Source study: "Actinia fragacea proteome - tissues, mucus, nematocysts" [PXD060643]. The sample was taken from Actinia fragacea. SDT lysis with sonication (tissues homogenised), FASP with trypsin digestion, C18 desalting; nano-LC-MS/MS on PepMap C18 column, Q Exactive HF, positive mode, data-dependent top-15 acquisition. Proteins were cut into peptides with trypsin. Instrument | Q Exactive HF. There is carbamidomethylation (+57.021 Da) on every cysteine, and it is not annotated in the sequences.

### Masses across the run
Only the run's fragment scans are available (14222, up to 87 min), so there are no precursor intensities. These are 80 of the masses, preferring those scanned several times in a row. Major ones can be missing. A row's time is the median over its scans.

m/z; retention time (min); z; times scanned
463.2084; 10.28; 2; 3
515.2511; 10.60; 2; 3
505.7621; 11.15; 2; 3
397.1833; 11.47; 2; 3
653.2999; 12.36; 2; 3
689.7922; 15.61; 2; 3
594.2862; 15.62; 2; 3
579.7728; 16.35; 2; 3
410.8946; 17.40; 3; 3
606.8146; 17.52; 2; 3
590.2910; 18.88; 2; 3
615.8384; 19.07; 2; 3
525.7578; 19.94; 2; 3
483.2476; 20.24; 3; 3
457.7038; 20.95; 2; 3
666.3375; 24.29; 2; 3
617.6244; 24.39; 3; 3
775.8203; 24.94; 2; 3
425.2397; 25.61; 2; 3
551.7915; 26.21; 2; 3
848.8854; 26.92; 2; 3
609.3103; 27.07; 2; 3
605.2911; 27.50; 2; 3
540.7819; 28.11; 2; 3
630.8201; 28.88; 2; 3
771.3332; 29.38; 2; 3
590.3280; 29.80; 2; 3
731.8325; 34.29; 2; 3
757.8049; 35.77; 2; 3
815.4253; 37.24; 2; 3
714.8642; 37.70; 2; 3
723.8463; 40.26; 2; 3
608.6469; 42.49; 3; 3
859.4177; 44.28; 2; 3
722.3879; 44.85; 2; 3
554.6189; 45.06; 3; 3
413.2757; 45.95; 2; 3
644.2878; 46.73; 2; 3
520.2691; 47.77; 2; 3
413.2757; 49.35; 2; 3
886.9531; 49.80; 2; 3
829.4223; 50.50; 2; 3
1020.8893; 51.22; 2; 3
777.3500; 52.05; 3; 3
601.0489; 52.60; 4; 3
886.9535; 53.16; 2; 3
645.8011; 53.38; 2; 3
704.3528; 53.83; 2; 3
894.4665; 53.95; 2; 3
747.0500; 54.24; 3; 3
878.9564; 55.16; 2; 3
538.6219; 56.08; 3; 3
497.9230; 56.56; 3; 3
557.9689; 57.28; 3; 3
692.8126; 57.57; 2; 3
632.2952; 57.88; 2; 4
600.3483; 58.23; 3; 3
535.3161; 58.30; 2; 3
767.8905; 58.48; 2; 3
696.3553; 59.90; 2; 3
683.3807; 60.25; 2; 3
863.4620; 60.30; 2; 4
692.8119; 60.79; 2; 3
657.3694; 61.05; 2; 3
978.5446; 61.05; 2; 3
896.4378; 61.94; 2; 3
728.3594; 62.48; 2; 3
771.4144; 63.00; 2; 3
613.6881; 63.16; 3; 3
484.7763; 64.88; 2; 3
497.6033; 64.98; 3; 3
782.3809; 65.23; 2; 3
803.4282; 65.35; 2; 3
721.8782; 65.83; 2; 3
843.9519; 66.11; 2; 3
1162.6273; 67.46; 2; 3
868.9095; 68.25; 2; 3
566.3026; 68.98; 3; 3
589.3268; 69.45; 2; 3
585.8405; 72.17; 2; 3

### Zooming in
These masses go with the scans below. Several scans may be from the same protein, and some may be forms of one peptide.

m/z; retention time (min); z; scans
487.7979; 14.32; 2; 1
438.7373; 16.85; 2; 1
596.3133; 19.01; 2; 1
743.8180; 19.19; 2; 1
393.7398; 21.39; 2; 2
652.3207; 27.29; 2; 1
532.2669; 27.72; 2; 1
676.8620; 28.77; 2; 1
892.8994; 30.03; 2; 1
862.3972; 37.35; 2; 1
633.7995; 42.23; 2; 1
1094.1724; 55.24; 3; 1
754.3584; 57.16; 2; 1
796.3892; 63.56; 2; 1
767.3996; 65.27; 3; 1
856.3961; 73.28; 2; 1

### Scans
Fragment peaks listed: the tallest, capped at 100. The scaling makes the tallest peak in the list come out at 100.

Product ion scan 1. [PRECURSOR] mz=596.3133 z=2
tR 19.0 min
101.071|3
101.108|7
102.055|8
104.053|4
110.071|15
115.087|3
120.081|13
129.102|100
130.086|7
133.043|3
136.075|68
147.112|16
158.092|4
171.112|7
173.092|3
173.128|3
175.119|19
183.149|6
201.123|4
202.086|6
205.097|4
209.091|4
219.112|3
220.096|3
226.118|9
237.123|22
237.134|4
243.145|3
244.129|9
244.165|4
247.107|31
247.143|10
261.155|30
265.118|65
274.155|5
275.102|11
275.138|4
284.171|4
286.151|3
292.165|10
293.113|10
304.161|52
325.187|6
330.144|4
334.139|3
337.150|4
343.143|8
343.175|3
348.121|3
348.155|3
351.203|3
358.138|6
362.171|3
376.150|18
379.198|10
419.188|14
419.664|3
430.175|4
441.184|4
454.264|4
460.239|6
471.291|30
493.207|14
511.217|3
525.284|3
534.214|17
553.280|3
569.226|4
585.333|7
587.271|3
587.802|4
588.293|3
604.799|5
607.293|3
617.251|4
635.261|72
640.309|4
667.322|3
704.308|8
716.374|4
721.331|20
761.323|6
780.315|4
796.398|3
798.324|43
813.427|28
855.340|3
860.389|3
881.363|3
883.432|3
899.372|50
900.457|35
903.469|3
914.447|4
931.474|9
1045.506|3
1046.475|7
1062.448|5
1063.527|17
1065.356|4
Peak annotations: 101.108 (a1), 104.053 (imm M), 129.102 (y1-H2O), 130.086 (y1-NH3), 136.075 (imm Y), 147.112 (y1), 243.145 (y2-H2O), 244.129 (y2-NH3), 261.155 (y2), 274.155 (b2-H2O), 275.138 (b2-NH3), 292.165 (b2), 325.187 (internal NPI), 330.144 (internal YSP-H2O), 343.143 (internal PMN), 348.155 (internal YSP), 351.203 (a3), 362.171 (b3-NH3), 379.198 (b3), 430.175 (internal SPMN), 454.264 (y4-NH3), 471.291 (y4), 553.280 (internal PMNPI), 585.333 (y5), 587.802 (prec-NH3(2+)), 607.293 (b5), 667.322 (internal PMNPIN), 704.308 (b6-NH3), 716.374 (y6), 721.331 (b6), 796.398 (y7-NH3), 813.427 (y7), 883.432 (y8-NH3), 900.457 (y8), 903.469 (a8), 914.447 (b8-NH3), 931.474 (b8), 1045.506 (b9), 1063.527 (y9)
Call: KYSPMNPINK
Estimated probability: 0.99
From: Endothelin-converting enzyme 1-like (LOC116293591, A0A6P8HMF6, Actinia tenebrosa)

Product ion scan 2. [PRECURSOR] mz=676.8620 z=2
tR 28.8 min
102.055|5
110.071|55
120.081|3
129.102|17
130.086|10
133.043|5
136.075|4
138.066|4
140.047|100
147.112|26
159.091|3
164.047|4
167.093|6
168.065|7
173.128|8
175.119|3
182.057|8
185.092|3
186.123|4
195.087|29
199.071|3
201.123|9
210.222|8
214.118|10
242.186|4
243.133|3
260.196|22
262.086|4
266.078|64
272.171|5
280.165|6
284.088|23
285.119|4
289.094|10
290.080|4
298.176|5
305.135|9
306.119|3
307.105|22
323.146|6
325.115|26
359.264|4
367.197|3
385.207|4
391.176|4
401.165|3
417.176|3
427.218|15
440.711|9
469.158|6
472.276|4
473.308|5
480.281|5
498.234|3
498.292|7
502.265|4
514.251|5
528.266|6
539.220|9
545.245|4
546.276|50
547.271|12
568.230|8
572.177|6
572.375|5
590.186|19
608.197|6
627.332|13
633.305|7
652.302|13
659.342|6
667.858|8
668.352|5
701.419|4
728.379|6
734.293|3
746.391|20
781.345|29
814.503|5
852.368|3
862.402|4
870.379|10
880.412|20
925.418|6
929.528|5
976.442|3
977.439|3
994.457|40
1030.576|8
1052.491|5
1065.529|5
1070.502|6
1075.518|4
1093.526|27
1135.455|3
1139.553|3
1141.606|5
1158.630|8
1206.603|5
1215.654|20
Peak annotations: none
Call: no confident match

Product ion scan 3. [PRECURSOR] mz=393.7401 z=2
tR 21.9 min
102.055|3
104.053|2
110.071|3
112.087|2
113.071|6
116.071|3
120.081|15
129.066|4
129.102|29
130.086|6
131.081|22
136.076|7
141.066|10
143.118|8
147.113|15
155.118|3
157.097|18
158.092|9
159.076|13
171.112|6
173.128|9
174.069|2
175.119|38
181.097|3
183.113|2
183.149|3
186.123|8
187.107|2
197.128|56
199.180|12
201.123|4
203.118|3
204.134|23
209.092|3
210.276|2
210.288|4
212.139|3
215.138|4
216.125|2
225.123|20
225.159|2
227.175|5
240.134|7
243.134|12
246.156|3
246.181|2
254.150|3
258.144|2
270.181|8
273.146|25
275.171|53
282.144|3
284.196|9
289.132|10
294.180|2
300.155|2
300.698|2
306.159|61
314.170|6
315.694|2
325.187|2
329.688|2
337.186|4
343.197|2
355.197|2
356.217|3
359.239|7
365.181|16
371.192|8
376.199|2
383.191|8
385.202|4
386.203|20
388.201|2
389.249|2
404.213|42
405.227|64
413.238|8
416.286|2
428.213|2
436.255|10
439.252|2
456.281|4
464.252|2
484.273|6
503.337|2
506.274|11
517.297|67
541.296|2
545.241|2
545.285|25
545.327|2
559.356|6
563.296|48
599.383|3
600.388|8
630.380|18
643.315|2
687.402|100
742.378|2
Peak annotations: 102.055 (imm E), 129.102 (a2), 130.086 (y1-NH3), 147.113 (y1), 157.097 (b2), 186.123 (y2-H2O), 187.107 (y2-NH3), 204.134 (y2), 258.144 (y3-NH3), 270.181 (b3), 275.171 (y3), 284.196 (internal GII), 314.170 (internal IEA), 315.694 (y6(2+)), 356.217 (internal IIE), 371.192 (internal IEAG), 386.203 (y4-H2O), 404.213 (y4), 413.238 (internal GIIE), 517.297 (y5), 630.380 (y6), 687.402 (y7)
Call: VGIIEAGK
Estimated probability: 0.99
From: Endothelin-converting enzyme 1-like (LOC116293591, A0A6P8HMF6, Actinia tenebrosa)

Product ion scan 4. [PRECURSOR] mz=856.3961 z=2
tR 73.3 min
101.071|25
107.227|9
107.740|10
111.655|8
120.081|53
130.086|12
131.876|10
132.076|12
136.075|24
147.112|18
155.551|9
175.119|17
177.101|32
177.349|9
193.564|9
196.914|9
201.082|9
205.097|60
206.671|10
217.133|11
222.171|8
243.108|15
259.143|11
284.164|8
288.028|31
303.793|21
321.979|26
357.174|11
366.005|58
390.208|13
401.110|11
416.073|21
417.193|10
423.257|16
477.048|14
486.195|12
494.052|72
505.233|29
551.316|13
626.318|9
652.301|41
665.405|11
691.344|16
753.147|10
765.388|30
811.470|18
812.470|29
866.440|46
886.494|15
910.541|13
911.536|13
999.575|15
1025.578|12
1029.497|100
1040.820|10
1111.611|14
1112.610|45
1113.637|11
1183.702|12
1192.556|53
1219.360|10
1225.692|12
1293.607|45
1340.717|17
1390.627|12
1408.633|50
Peak annotations: 120.081 (imm F), 136.075 (imm Y), 175.119 (y1), 177.101 (a2), 205.097 (b2), 390.208 (y3), 505.233 (y4), 652.301 (y5), 765.388 (y6), 866.440 (y7), 1029.497 (y8), 1192.556 (y9), 1293.607 (y10), 1390.627 (y11-H2O), 1408.633 (y11)
Call: GFVDTYYTLFDTNR
Estimated probability: 0.90
From: Nuclear transport factor 2 (LOC116304746, A0A6P8IWP2, Actinia tenebrosa)

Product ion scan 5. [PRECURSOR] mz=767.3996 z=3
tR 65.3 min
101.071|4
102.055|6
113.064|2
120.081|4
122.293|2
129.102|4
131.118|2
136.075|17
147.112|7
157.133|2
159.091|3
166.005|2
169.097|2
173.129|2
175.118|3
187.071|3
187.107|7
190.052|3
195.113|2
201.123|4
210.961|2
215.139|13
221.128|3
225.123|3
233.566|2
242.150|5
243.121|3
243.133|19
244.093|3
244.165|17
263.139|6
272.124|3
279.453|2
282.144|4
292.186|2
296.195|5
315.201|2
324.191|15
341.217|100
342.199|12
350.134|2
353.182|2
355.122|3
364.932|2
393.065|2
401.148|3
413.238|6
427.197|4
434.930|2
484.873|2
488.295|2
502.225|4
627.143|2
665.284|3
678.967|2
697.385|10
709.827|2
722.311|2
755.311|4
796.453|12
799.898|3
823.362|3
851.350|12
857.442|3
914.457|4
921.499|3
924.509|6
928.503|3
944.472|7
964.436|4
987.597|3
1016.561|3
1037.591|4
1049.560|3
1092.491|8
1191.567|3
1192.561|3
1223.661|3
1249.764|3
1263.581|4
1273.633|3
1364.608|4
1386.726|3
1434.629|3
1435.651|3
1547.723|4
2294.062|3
Peak annotations: 101.071 (imm Q), 102.055 (a1), 129.102 (y1-H2O), 136.075 (imm Y), 147.112 (y1), 169.097 (internal AP), 187.071 (internal GE), 195.113 (internal PP), 215.139 (a2), 225.123 (b2-H2O), 242.150 (internal LQ), 243.133 (b2), 244.093 (internal GDA), 244.165 (y2), 272.124 (internal VGD), 282.144 (internal PPS), 324.191 (b3-H2O), 341.217 (y3), 342.199 (b3), 350.134 (internal YGE), 353.182 (internal APPS), 413.238 (b4), 502.225 (internal PPSYG), 697.385 (y7), 796.453 (y8), 857.442 (b8), 914.457 (b9), 924.509 (y9), 944.472 (y18(2+)), 1037.591 (y10), 1223.661 (y12), 1263.581 (b12), 1386.726 (y13)
Call: ELVAPPSYGYGELQVGDAIPPK
Estimated probability: 0.99
From: peptidylprolyl isomerase (LOC116307798, A0A6P8J857, Actinia tenebrosa)

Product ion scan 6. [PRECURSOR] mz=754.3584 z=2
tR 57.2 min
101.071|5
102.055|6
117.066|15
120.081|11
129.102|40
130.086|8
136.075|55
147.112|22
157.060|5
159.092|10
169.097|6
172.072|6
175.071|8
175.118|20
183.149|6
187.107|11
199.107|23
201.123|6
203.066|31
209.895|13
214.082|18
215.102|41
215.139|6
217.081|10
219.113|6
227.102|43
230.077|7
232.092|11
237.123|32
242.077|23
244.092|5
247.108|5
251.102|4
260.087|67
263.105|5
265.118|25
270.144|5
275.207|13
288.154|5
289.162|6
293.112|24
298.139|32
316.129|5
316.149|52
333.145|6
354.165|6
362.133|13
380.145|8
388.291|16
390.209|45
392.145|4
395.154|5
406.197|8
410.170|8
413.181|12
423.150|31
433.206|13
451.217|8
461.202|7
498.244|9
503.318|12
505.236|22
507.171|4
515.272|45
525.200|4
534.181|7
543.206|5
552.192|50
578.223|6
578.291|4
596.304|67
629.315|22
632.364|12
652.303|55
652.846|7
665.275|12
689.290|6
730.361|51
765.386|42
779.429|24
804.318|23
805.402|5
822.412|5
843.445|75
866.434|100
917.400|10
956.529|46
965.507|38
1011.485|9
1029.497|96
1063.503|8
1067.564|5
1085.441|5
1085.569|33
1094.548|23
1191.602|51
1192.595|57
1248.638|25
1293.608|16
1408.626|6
Compared with scan 4, this peptide measures about 204.08 Da lighter. Recurring here: scan 4's y3, y4, y5, y6, y7, y8, y10 and y11.
Peak annotations: 120.081 (imm F), 136.075 (imm Y), 175.118 (y1), 187.107 (a2), 215.102 (b2), 288.154 (a3), 289.162 (y2), 298.139 (b3-H2O), 316.149 (b3), 362.133 (internal DTY-H2O), 380.145 (internal DTY), 390.209 (y3), 461.202 (b4-H2O), 505.236 (y4), 543.206 (internal DTYY), 652.303 (y5), 765.386 (y6), 866.434 (y7), 1011.485 (y8-H2O), 1029.497 (y8), 1293.608 (y10), 1408.626 (y11)
Call: VDTYYTLFDTNR
Estimated probability: 0.99
From: Nuclear transport factor 2 (LOC116304746, A0A6P8IWP2, Actinia tenebrosa)

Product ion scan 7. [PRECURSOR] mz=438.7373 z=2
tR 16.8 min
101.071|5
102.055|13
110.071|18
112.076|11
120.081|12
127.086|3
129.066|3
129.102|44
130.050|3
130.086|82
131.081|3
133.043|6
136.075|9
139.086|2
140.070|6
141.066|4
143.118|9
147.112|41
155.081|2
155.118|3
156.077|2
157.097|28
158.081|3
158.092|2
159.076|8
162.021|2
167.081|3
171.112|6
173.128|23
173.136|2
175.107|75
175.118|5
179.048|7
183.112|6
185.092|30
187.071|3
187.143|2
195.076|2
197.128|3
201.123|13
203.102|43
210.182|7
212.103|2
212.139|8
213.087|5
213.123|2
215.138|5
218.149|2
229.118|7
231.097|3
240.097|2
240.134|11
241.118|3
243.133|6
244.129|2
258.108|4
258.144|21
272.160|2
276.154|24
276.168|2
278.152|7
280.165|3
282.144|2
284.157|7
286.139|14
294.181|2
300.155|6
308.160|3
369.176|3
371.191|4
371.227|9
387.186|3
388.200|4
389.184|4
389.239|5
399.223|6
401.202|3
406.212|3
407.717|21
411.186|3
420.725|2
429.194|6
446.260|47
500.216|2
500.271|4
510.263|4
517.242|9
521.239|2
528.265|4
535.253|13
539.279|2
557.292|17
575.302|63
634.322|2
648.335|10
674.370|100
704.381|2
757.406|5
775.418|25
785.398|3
Peak annotations: 102.055 (imm E), 129.102 (y1-H2O), 130.086 (y1-NH3), 143.118 (internal GL-CO), 147.112 (y1), 159.076 (internal EG-CO), 171.112 (internal GL), 173.128 (internal TV-CO), 175.107 (a2), 183.112 (internal TV-H2O), 185.092 (b2-H2O), 187.071 (internal EG), 201.123 (internal TV), 203.102 (b2), 215.138 (internal LE-CO), 229.118 (internal VE), 243.133 (internal LE), 258.144 (y2-H2O), 276.154 (y2), 282.144 (internal EGL-H2O), 284.157 (b3-H2O), 286.139 (internal VEG), 300.155 (internal EGL), 371.227 (y3-H2O), 387.186 (internal TVEG), 389.239 (y3), 399.223 (internal VEGL), 429.194 (internal EGLE), 446.260 (y4), 557.292 (y5-H2O), 575.302 (y5), 674.370 (y6), 757.406 (y7-H2O), 775.418 (y7)
Call: TTVEGLEK
Estimated probability: 0.99
From: Microtubule-associated protein RP/EB family member 1-like (LOC116288783, A0A6P8H7L8, Actinia tenebrosa)

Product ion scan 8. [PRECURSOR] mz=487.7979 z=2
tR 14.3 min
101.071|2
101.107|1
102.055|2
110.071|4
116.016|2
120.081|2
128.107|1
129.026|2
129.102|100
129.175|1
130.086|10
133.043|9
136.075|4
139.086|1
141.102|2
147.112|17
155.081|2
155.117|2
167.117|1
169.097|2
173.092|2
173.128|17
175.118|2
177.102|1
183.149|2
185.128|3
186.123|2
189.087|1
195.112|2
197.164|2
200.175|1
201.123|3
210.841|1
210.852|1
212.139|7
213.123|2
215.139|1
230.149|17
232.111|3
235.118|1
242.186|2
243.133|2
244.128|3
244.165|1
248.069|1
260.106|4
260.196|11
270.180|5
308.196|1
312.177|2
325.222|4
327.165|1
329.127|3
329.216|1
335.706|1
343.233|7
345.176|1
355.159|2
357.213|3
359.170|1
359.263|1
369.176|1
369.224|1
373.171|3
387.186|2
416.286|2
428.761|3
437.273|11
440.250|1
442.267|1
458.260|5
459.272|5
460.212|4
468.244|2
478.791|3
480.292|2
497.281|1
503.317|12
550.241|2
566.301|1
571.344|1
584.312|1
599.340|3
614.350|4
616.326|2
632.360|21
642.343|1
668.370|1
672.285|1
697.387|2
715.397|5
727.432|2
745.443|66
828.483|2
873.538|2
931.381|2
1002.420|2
Peak annotations: 101.107 (imm K), 102.055 (imm E), 129.102 (y1-H2O), 130.086 (y1-NH3), 147.112 (y1), 212.139 (b2-H2O), 213.123 (b2-NH3), 215.139 (internal LE-CO), 230.149 (b2), 242.186 (y2-H2O), 243.133 (internal LE), 244.128 (internal SGV), 260.196 (y2), 270.180 (internal GVI), 325.222 (b3-H2O), 343.233 (b3), 357.213 (internal SGVI), 359.263 (y3), 373.171 (internal ESGV), 387.186 (internal LESG), 416.286 (y4), 428.761 (y8-NH3(2+)), 437.273 (y8(2+)), 458.260 (internal KLES), 478.791 (prec-H2O(2+)), 503.317 (y5), 614.350 (y6-H2O), 616.326 (b6), 632.360 (y6), 697.387 (b7-H2O), 715.397 (b7), 727.432 (y7-H2O), 745.443 (y7), 828.483 (b8), 873.538 (y8)
Call: TKLESGVIK
Estimated probability: 0.99
From: Endothelin-converting enzyme 1-like (LOC116293591, A0A6P8HMF6, Actinia tenebrosa)

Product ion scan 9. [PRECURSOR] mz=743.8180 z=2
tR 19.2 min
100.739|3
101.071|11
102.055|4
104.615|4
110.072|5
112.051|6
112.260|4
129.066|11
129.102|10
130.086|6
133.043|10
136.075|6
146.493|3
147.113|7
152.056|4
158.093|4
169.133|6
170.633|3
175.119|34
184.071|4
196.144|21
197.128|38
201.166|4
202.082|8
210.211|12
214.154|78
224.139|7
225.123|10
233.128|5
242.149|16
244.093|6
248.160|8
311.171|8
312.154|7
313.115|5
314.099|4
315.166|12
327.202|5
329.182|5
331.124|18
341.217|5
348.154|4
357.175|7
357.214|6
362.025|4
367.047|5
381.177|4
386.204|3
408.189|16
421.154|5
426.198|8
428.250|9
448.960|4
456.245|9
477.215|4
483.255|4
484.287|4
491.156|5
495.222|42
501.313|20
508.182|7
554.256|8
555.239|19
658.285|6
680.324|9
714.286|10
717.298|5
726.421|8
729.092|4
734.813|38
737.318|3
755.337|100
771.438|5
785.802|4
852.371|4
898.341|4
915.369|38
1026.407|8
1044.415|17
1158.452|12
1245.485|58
Peak annotations: 101.071 (a1), 102.055 (imm E), 129.102 (y1-H2O), 130.086 (y1-NH3), 133.043 (imm C(cam)), 136.075 (imm Y), 147.113 (y1), 184.071 (internal SN-H2O), 202.082 (internal SN), 214.154 (a2), 224.139 (b2-H2O), 225.123 (b2-NH3), 242.149 (b2), 244.093 (internal NE), 248.160 (y2), 311.171 (b3-H2O), 312.154 (b3-NH3), 313.115 (internal SNE-H2O), 315.166 (internal ISN), 329.182 (b3), 331.124 (internal SNE), 348.154 (internal PYS), 408.189 (y3), 421.154 (internal CPY), 426.198 (b4-NH3), 477.215 (y4-H2O), 491.156 (internal SNEC), 495.222 (y4), 508.182 (internal CPYS), 554.256 (b5-H2O), 555.239 (b5-NH3), 658.285 (y5), 714.286 (b6-H2O), 734.813 (prec-H2O(2+)), 755.337 (y6), 898.341 (y7-NH3), 915.369 (y7), 1026.407 (y8-H2O), 1044.415 (y8), 1158.452 (y9), 1245.485 (y10)
Call: QISNECPYSCTK
Estimated probability: 0.99
From: Uncharacterized protein LOC116291117 (LOC116291117, A0A6P8HCD2, Actinia tenebrosa)

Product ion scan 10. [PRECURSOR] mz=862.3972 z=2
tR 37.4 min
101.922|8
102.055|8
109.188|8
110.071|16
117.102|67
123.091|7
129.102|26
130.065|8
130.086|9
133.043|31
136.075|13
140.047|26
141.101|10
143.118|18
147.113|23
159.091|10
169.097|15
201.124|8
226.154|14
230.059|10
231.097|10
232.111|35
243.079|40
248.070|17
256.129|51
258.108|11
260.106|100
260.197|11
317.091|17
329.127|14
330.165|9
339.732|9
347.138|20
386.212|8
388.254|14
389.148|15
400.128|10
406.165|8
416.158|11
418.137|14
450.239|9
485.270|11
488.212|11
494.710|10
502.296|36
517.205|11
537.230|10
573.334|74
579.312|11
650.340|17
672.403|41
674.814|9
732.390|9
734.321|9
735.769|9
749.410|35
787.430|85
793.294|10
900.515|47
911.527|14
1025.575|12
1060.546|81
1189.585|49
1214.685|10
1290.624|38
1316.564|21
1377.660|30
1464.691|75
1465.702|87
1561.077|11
Peak annotations: 102.055 (imm E), 129.102 (y1-H2O), 130.086 (y1-NH3), 133.043 (imm C(cam)), 147.113 (y1), 230.059 (internal CS-H2O), 231.097 (internal TE), 232.111 (a2), 248.070 (internal CS), 260.106 (b2), 260.197 (y2), 329.127 (b3-H2O), 347.138 (b3), 388.254 (y3), 389.148 (internal CID), 416.158 (b4-H2O), 485.270 (y4-NH3), 488.212 (internal CIDV), 502.296 (y4), 517.205 (b5-H2O), 573.334 (y5), 672.403 (y6), 787.430 (y7), 900.515 (y8), 1060.546 (y9), 1189.585 (y10), 1290.624 (y11), 1377.660 (y12), 1464.691 (y13), 1465.702 (y13 13C)
Call: VCSSTECIDVANQIK
Estimated probability: 0.90
From: a variant or close relative of Endothelin-converting enzyme 1-like (LOC116293591, A0A6P8HMF6, Actinia tenebrosa)

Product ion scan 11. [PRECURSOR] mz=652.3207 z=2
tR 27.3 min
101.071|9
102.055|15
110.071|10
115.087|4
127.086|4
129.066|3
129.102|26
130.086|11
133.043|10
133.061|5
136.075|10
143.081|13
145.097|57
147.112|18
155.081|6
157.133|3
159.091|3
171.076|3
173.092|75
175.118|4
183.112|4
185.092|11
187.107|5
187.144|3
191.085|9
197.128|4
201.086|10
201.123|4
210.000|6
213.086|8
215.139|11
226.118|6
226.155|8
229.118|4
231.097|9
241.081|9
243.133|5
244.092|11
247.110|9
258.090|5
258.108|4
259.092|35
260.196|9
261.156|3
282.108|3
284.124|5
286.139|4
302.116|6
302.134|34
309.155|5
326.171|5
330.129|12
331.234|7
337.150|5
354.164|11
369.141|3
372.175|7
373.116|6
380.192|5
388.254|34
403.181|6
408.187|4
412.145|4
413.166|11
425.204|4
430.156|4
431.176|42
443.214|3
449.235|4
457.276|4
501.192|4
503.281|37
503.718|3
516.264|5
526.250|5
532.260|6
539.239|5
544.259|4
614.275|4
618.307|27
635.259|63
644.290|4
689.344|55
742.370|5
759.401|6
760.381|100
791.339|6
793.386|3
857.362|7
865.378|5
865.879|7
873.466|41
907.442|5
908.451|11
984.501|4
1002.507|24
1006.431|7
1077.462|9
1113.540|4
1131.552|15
Peak annotations: 101.071 (internal GA-CO), 102.055 (imm E), 115.087 (internal AA-CO), 129.066 (internal GA), 129.102 (y1-H2O), 130.086 (y1-NH3), 143.081 (internal AA), 145.097 (a2), 147.112 (y1), 155.081 (b2-H2O), 173.092 (b2), 201.086 (internal AE), 215.139 (internal EI-CO), 231.097 (internal EE-CO), 241.081 (internal EE-H2O), 243.133 (internal EI), 244.092 (internal N(deam)GA), 258.108 (internal AAD), 259.092 (internal EE), 260.196 (y2), 284.124 (b3-H2O), 302.134 (b3), 330.129 (internal AEE), 331.234 (y3), 354.164 (internal EEI-H2O), 372.175 (internal EEI), 388.254 (y4), 403.181 (a4), 413.166 (b4-H2O), 431.176 (b4), 443.214 (internal AEEI), 503.281 (y5), 516.264 (a5), 526.250 (b5-H2O), 544.259 (b5), 618.307 (y6), 689.344 (y7), 742.370 (y8-H2O), 760.381 (y8), 873.466 (y9), 984.501 (y10-H2O), 1002.507 (y10), 1113.540 (y11-H2O), 1131.552 (y11)
Call: TAEEIAADN(deam)GALK
Estimated probability: 0.99
From: a variant or close relative of Endothelin-converting enzyme 1-like (LOC116293591, A0A6P8HMF6, Actinia tenebrosa)

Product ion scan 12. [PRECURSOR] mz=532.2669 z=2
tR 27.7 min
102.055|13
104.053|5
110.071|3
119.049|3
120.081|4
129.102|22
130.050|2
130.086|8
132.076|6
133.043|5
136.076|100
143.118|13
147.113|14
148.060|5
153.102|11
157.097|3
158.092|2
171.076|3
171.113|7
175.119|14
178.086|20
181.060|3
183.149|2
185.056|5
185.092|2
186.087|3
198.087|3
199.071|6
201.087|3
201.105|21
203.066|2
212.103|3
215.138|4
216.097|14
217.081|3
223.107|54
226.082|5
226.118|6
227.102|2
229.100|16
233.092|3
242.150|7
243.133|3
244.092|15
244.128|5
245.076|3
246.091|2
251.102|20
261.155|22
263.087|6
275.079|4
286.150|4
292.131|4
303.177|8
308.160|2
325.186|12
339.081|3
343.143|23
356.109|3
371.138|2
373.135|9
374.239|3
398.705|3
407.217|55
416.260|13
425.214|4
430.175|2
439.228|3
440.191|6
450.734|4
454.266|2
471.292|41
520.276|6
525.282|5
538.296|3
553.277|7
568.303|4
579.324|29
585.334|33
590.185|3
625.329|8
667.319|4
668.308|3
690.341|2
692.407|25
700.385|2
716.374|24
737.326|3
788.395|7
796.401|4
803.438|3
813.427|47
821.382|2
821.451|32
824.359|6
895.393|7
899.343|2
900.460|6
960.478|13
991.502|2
Relative to scan 1, this peptide measures about 128.09 Da lighter. Recurring here: scan 1's y1, y2, y4, y5, y6, y7 and y8. Shifted by that mass: scan 1's b3 to 251.102 (b2 here).
Peak annotations: 104.053 (imm M), 129.102 (y1-H2O), 130.086 (y1-NH3), 136.076 (imm Y), 147.113 (y1), 157.097 (internal SP-CO), 185.092 (internal SP), 201.105 (internal PM-CO), 212.103 (internal NP), 223.107 (a2), 229.100 (internal PM), 233.092 (b2-H2O), 244.128 (y2-NH3), 246.091 (internal MN), 251.102 (b2), 261.155 (y2), 325.186 (internal NPI), 343.143 (internal PMN), 374.239 (y3), 398.705 (y7-NH3(2+)), 407.217 (y7(2+)), 430.175 (internal SPMN), 439.228 (internal NPIN), 450.734 (y8(2+)), 454.266 (y4-NH3), 471.292 (y4), 553.277 (internal PMNPI), 568.303 (y5-NH3), 585.334 (y5), 667.319 (internal PMNPIN), 716.374 (y6), 796.401 (y7-NH3), 813.427 (y7), 900.460 (y8)
Call: YSPMNPINK
Estimated probability: 0.99
From: Endothelin-converting enzyme 1-like (LOC116293591, A0A6P8HMF6, Actinia tenebrosa)
Probable second peptide in the scan: NEELYIQR, charge 2, m/z 532.77; its peaks: 175.119 (y1), 244.092 (b2), 303.177 (y2), 373.135 (b3), 416.260 (y3), 579.324 (y4), 692.407 (y5), 821.451 (y6)

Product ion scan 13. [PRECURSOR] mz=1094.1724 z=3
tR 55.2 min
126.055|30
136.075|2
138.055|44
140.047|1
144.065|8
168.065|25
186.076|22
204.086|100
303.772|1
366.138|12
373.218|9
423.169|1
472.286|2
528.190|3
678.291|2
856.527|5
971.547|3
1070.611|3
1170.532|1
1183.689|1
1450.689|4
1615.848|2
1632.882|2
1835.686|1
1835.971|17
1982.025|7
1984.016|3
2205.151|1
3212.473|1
Peak annotations: 136.075 (imm Y), 138.055 (oxonium HexNAc fragment), 144.065 (oxonium HexNAc fragment), 168.065 (oxonium HexNAc-2H2O), 186.076 (oxonium HexNAc-H2O), 204.086 (oxonium HexNAc), 366.138 (oxonium HexHexNAc), 373.218 (y3), 472.286 (y4), 528.190 (oxonium Hex2HexNAc), 856.527 (y8), 971.547 (y9), 1070.611 (y10), 1183.689 (y11), 1632.882 (Y0), 1835.971 (Y1), 1982.025 (Y1+Fuc)
Call: YN(HexNAc5Hex3Fuc1)ATLVDGTLLVPTR
Estimated probability: 0.90
From: peptidylprolyl isomerase (LOC116307798, A0A6P8J857, Actinia tenebrosa)

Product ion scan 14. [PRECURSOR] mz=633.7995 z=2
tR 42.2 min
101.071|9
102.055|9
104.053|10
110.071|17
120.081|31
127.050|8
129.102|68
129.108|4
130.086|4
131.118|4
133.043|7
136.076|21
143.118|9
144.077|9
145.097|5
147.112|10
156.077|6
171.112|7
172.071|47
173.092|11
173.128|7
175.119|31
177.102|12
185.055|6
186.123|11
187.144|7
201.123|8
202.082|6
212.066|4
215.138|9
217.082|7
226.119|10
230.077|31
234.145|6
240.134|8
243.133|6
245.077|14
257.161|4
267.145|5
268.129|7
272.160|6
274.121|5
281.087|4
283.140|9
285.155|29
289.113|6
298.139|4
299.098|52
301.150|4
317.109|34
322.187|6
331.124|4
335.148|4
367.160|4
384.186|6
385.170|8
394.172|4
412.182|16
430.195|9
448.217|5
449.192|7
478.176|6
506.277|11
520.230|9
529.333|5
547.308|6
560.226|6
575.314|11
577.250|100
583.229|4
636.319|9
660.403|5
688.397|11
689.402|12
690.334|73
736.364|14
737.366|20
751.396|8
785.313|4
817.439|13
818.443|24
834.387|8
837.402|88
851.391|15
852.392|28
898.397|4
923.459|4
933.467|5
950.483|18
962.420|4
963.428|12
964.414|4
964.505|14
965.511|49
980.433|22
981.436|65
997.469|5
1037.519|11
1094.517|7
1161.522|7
Peak annotations: 120.081 (imm F), 133.043 (imm C(cam)), 175.119 (y1), 202.082 (a2), 212.066 (b2-H2O), 230.077 (b2), 289.113 (a3), 299.098 (b3-H2O), 317.109 (b3), 335.148 (y2), 412.182 (b4-H2O), 430.195 (b4), 449.192 (y3), 520.230 (y4), 577.250 (y5), 837.402 (y7), 933.467 (y8-NH3), 950.483 (y8), 1037.519 (y9)
Call: DNSLFIGANCR
Estimated probability: 0.99
From: Uncharacterized protein LOC116288363 (LOC116288363, A0A6P8H3P5, Actinia tenebrosa)

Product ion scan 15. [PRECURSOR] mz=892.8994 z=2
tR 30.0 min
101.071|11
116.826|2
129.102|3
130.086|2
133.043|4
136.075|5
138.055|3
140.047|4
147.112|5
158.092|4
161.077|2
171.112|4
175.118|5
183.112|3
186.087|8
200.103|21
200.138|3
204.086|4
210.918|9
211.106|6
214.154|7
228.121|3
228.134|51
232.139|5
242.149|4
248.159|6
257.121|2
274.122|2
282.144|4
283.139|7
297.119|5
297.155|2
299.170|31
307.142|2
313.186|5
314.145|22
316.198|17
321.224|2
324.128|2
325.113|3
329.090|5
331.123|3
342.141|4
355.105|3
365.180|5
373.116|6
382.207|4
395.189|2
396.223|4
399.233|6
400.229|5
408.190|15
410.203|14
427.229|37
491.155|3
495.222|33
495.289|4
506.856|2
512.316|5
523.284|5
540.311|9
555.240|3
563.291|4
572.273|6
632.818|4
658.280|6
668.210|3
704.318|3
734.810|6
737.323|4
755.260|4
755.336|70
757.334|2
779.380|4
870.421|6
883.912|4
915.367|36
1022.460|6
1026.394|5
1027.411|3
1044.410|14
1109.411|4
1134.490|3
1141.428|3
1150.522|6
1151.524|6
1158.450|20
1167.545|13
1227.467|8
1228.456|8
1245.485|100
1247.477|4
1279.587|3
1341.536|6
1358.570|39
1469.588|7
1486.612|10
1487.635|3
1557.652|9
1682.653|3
Relative to scan 9, the neutral mass is about 298.16 Da heavier. Shared peaks include scan 9's y3, y4, y5, y6, y7, y8, y9 and y10. Moved by the same mass: scan 9's b2 to 540.311 (b5 here).
Peak annotations: 101.071 (imm Q), 129.102 (y1-H2O), 130.086 (y1-NH3), 133.043 (imm C(cam)), 136.075 (imm Y), 147.112 (y1), 158.092 (internal NA-CO), 186.087 (internal NA), 200.103 (internal AQ), 200.138 (a2), 211.106 (b2-NH3), 214.154 (internal QI-CO), 228.134 (b2), 242.149 (internal QI), 248.159 (y2), 282.144 (b3-NH3), 299.170 (b3), 313.186 (internal AQI), 314.145 (internal NAQ), 331.123 (internal SNE), 399.233 (a4), 408.190 (y3), 410.203 (b4-NH3), 427.229 (b4), 491.155 (internal SNEC), 495.222 (y4), 512.316 (a5), 523.284 (b5-NH3), 540.311 (b5), 658.280 (y5), 734.810 (y12-H2O(2+)), 737.323 (y6-H2O), 755.336 (y6), 870.421 (b8), 915.367 (y7), 1026.394 (y8-H2O), 1044.410 (y8), 1141.428 (y9-NH3), 1158.450 (y9), 1227.467 (y10-H2O), 1228.456 (y10-NH3), 1245.485 (y10), 1341.536 (y11-NH3), 1358.570 (y11), 1469.588 (y12-NH3), 1486.612 (y12), 1557.652 (y13)
Call: INAQISNECPYSCTK
Estimated probability: 0.99
From: Uncharacterized protein LOC116291117 (LOC116291117, A0A6P8HCD2, Actinia tenebrosa)

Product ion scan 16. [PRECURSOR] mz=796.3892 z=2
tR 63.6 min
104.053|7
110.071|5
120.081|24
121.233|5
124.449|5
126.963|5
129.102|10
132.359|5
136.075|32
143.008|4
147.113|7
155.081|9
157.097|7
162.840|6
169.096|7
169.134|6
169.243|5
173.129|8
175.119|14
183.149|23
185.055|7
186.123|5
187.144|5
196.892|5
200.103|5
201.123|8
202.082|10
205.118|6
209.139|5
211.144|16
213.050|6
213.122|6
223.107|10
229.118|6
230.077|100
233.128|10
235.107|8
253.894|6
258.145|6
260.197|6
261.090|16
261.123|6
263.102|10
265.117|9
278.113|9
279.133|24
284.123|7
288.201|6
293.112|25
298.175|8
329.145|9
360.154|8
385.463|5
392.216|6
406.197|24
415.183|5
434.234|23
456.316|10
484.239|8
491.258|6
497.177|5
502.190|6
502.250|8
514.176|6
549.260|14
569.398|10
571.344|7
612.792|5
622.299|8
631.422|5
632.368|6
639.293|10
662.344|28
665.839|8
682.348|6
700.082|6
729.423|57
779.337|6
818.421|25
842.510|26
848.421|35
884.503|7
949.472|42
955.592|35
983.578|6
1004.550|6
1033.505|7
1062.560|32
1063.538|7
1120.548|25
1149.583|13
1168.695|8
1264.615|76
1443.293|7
Peak annotations: 129.102 (y1-H2O), 147.113 (y1), 202.082 (a2), 213.050 (b2-NH3), 230.077 (b2), 329.145 (b3), 415.183 (internal LDDA), 434.234 (y4), 549.260 (y5), 662.344 (y6), 848.421 (y7), 949.472 (y8), 1062.560 (y9), 1149.583 (y10)
Call: DNVNSLTWLDDATK
Estimated probability: 0.90
From: a variant or close relative of Endothelin-converting enzyme 1-like (LOC116293591, A0A6P8HMF6, Actinia tenebrosa)

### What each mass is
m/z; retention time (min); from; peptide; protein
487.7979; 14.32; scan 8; TKLESGVIK; Endothelin-converting enzyme 1-like (A0A6P8HMF6)
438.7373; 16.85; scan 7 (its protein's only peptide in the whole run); TTVEGLEK; Microtubule-associated protein RP/EB family member 1-like (A0A6P8H7L8) (rests on one peptide)
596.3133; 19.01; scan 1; KYSPMNPINK; Endothelin-converting enzyme 1-like (A0A6P8HMF6)
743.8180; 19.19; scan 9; QISNECPYSCTK; Uncharacterized protein LOC116291117 (A0A6P8HCD2)
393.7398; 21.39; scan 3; VGIIEAGK; Endothelin-converting enzyme 1-like (A0A6P8HMF6)
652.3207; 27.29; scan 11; TAEEIAADN(deam)GALK; a variant or close relative of Endothelin-converting enzyme 1-like (A0A6P8HMF6)
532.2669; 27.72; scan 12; YSPMNPINK; Endothelin-converting enzyme 1-like (A0A6P8HMF6)
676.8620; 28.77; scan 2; unknown; -
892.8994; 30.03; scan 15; INAQISNECPYSCTK; Uncharacterized protein LOC116291117 (A0A6P8HCD2)
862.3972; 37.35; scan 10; VCSSTECIDVANQIK; a variant or close relative of Endothelin-converting enzyme 1-like (A0A6P8HMF6)
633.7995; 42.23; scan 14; DNSLFIGANCR; Uncharacterized protein LOC116288363 (A0A6P8H3P5)
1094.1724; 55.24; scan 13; YN(HexNAc5Hex3Fuc1)ATLVDGTLLVPTR; peptidylprolyl isomerase (A0A6P8J857)
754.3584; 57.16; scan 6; VDTYYTLFDTNR; Nuclear transport factor 2 (A0A6P8IWP2)
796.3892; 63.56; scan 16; DNVNSLTWLDDATK; a variant or close relative of Endothelin-converting enzyme 1-like (A0A6P8HMF6)
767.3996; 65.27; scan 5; ELVAPPSYGYGELQVGDAIPPK; peptidylprolyl isomerase (A0A6P8J857)
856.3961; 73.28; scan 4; GFVDTYYTLFDTNR; Nuclear transport factor 2 (A0A6P8IWP2)

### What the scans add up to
- Scans 1, 3, 8, 10, 11, 12 and 16: 7 peptides of Endothelin-converting enzyme 1-like (LOC116293591, A0A6P8HMF6, Actinia tenebrosa) or of its close relatives.
- Scans 4 and 6: 2 peptides of Nuclear transport factor 2 (LOC116304746, A0A6P8IWP2, Actinia tenebrosa). These scans cover residues 11-24 of its 127 residues.
- Scans 5 and 13: 2 peptides of peptidylprolyl isomerase (LOC116307798, A0A6P8J857, Actinia tenebrosa). These scans cover residues 61-75 and 104-125 of its 213 residues.
- Scans 9 and 15: 2 peptides of Uncharacterized protein LOC116291117 (LOC116291117, A0A6P8HCD2, Actinia tenebrosa). These scans cover residues 338-352 of its 1418 residues.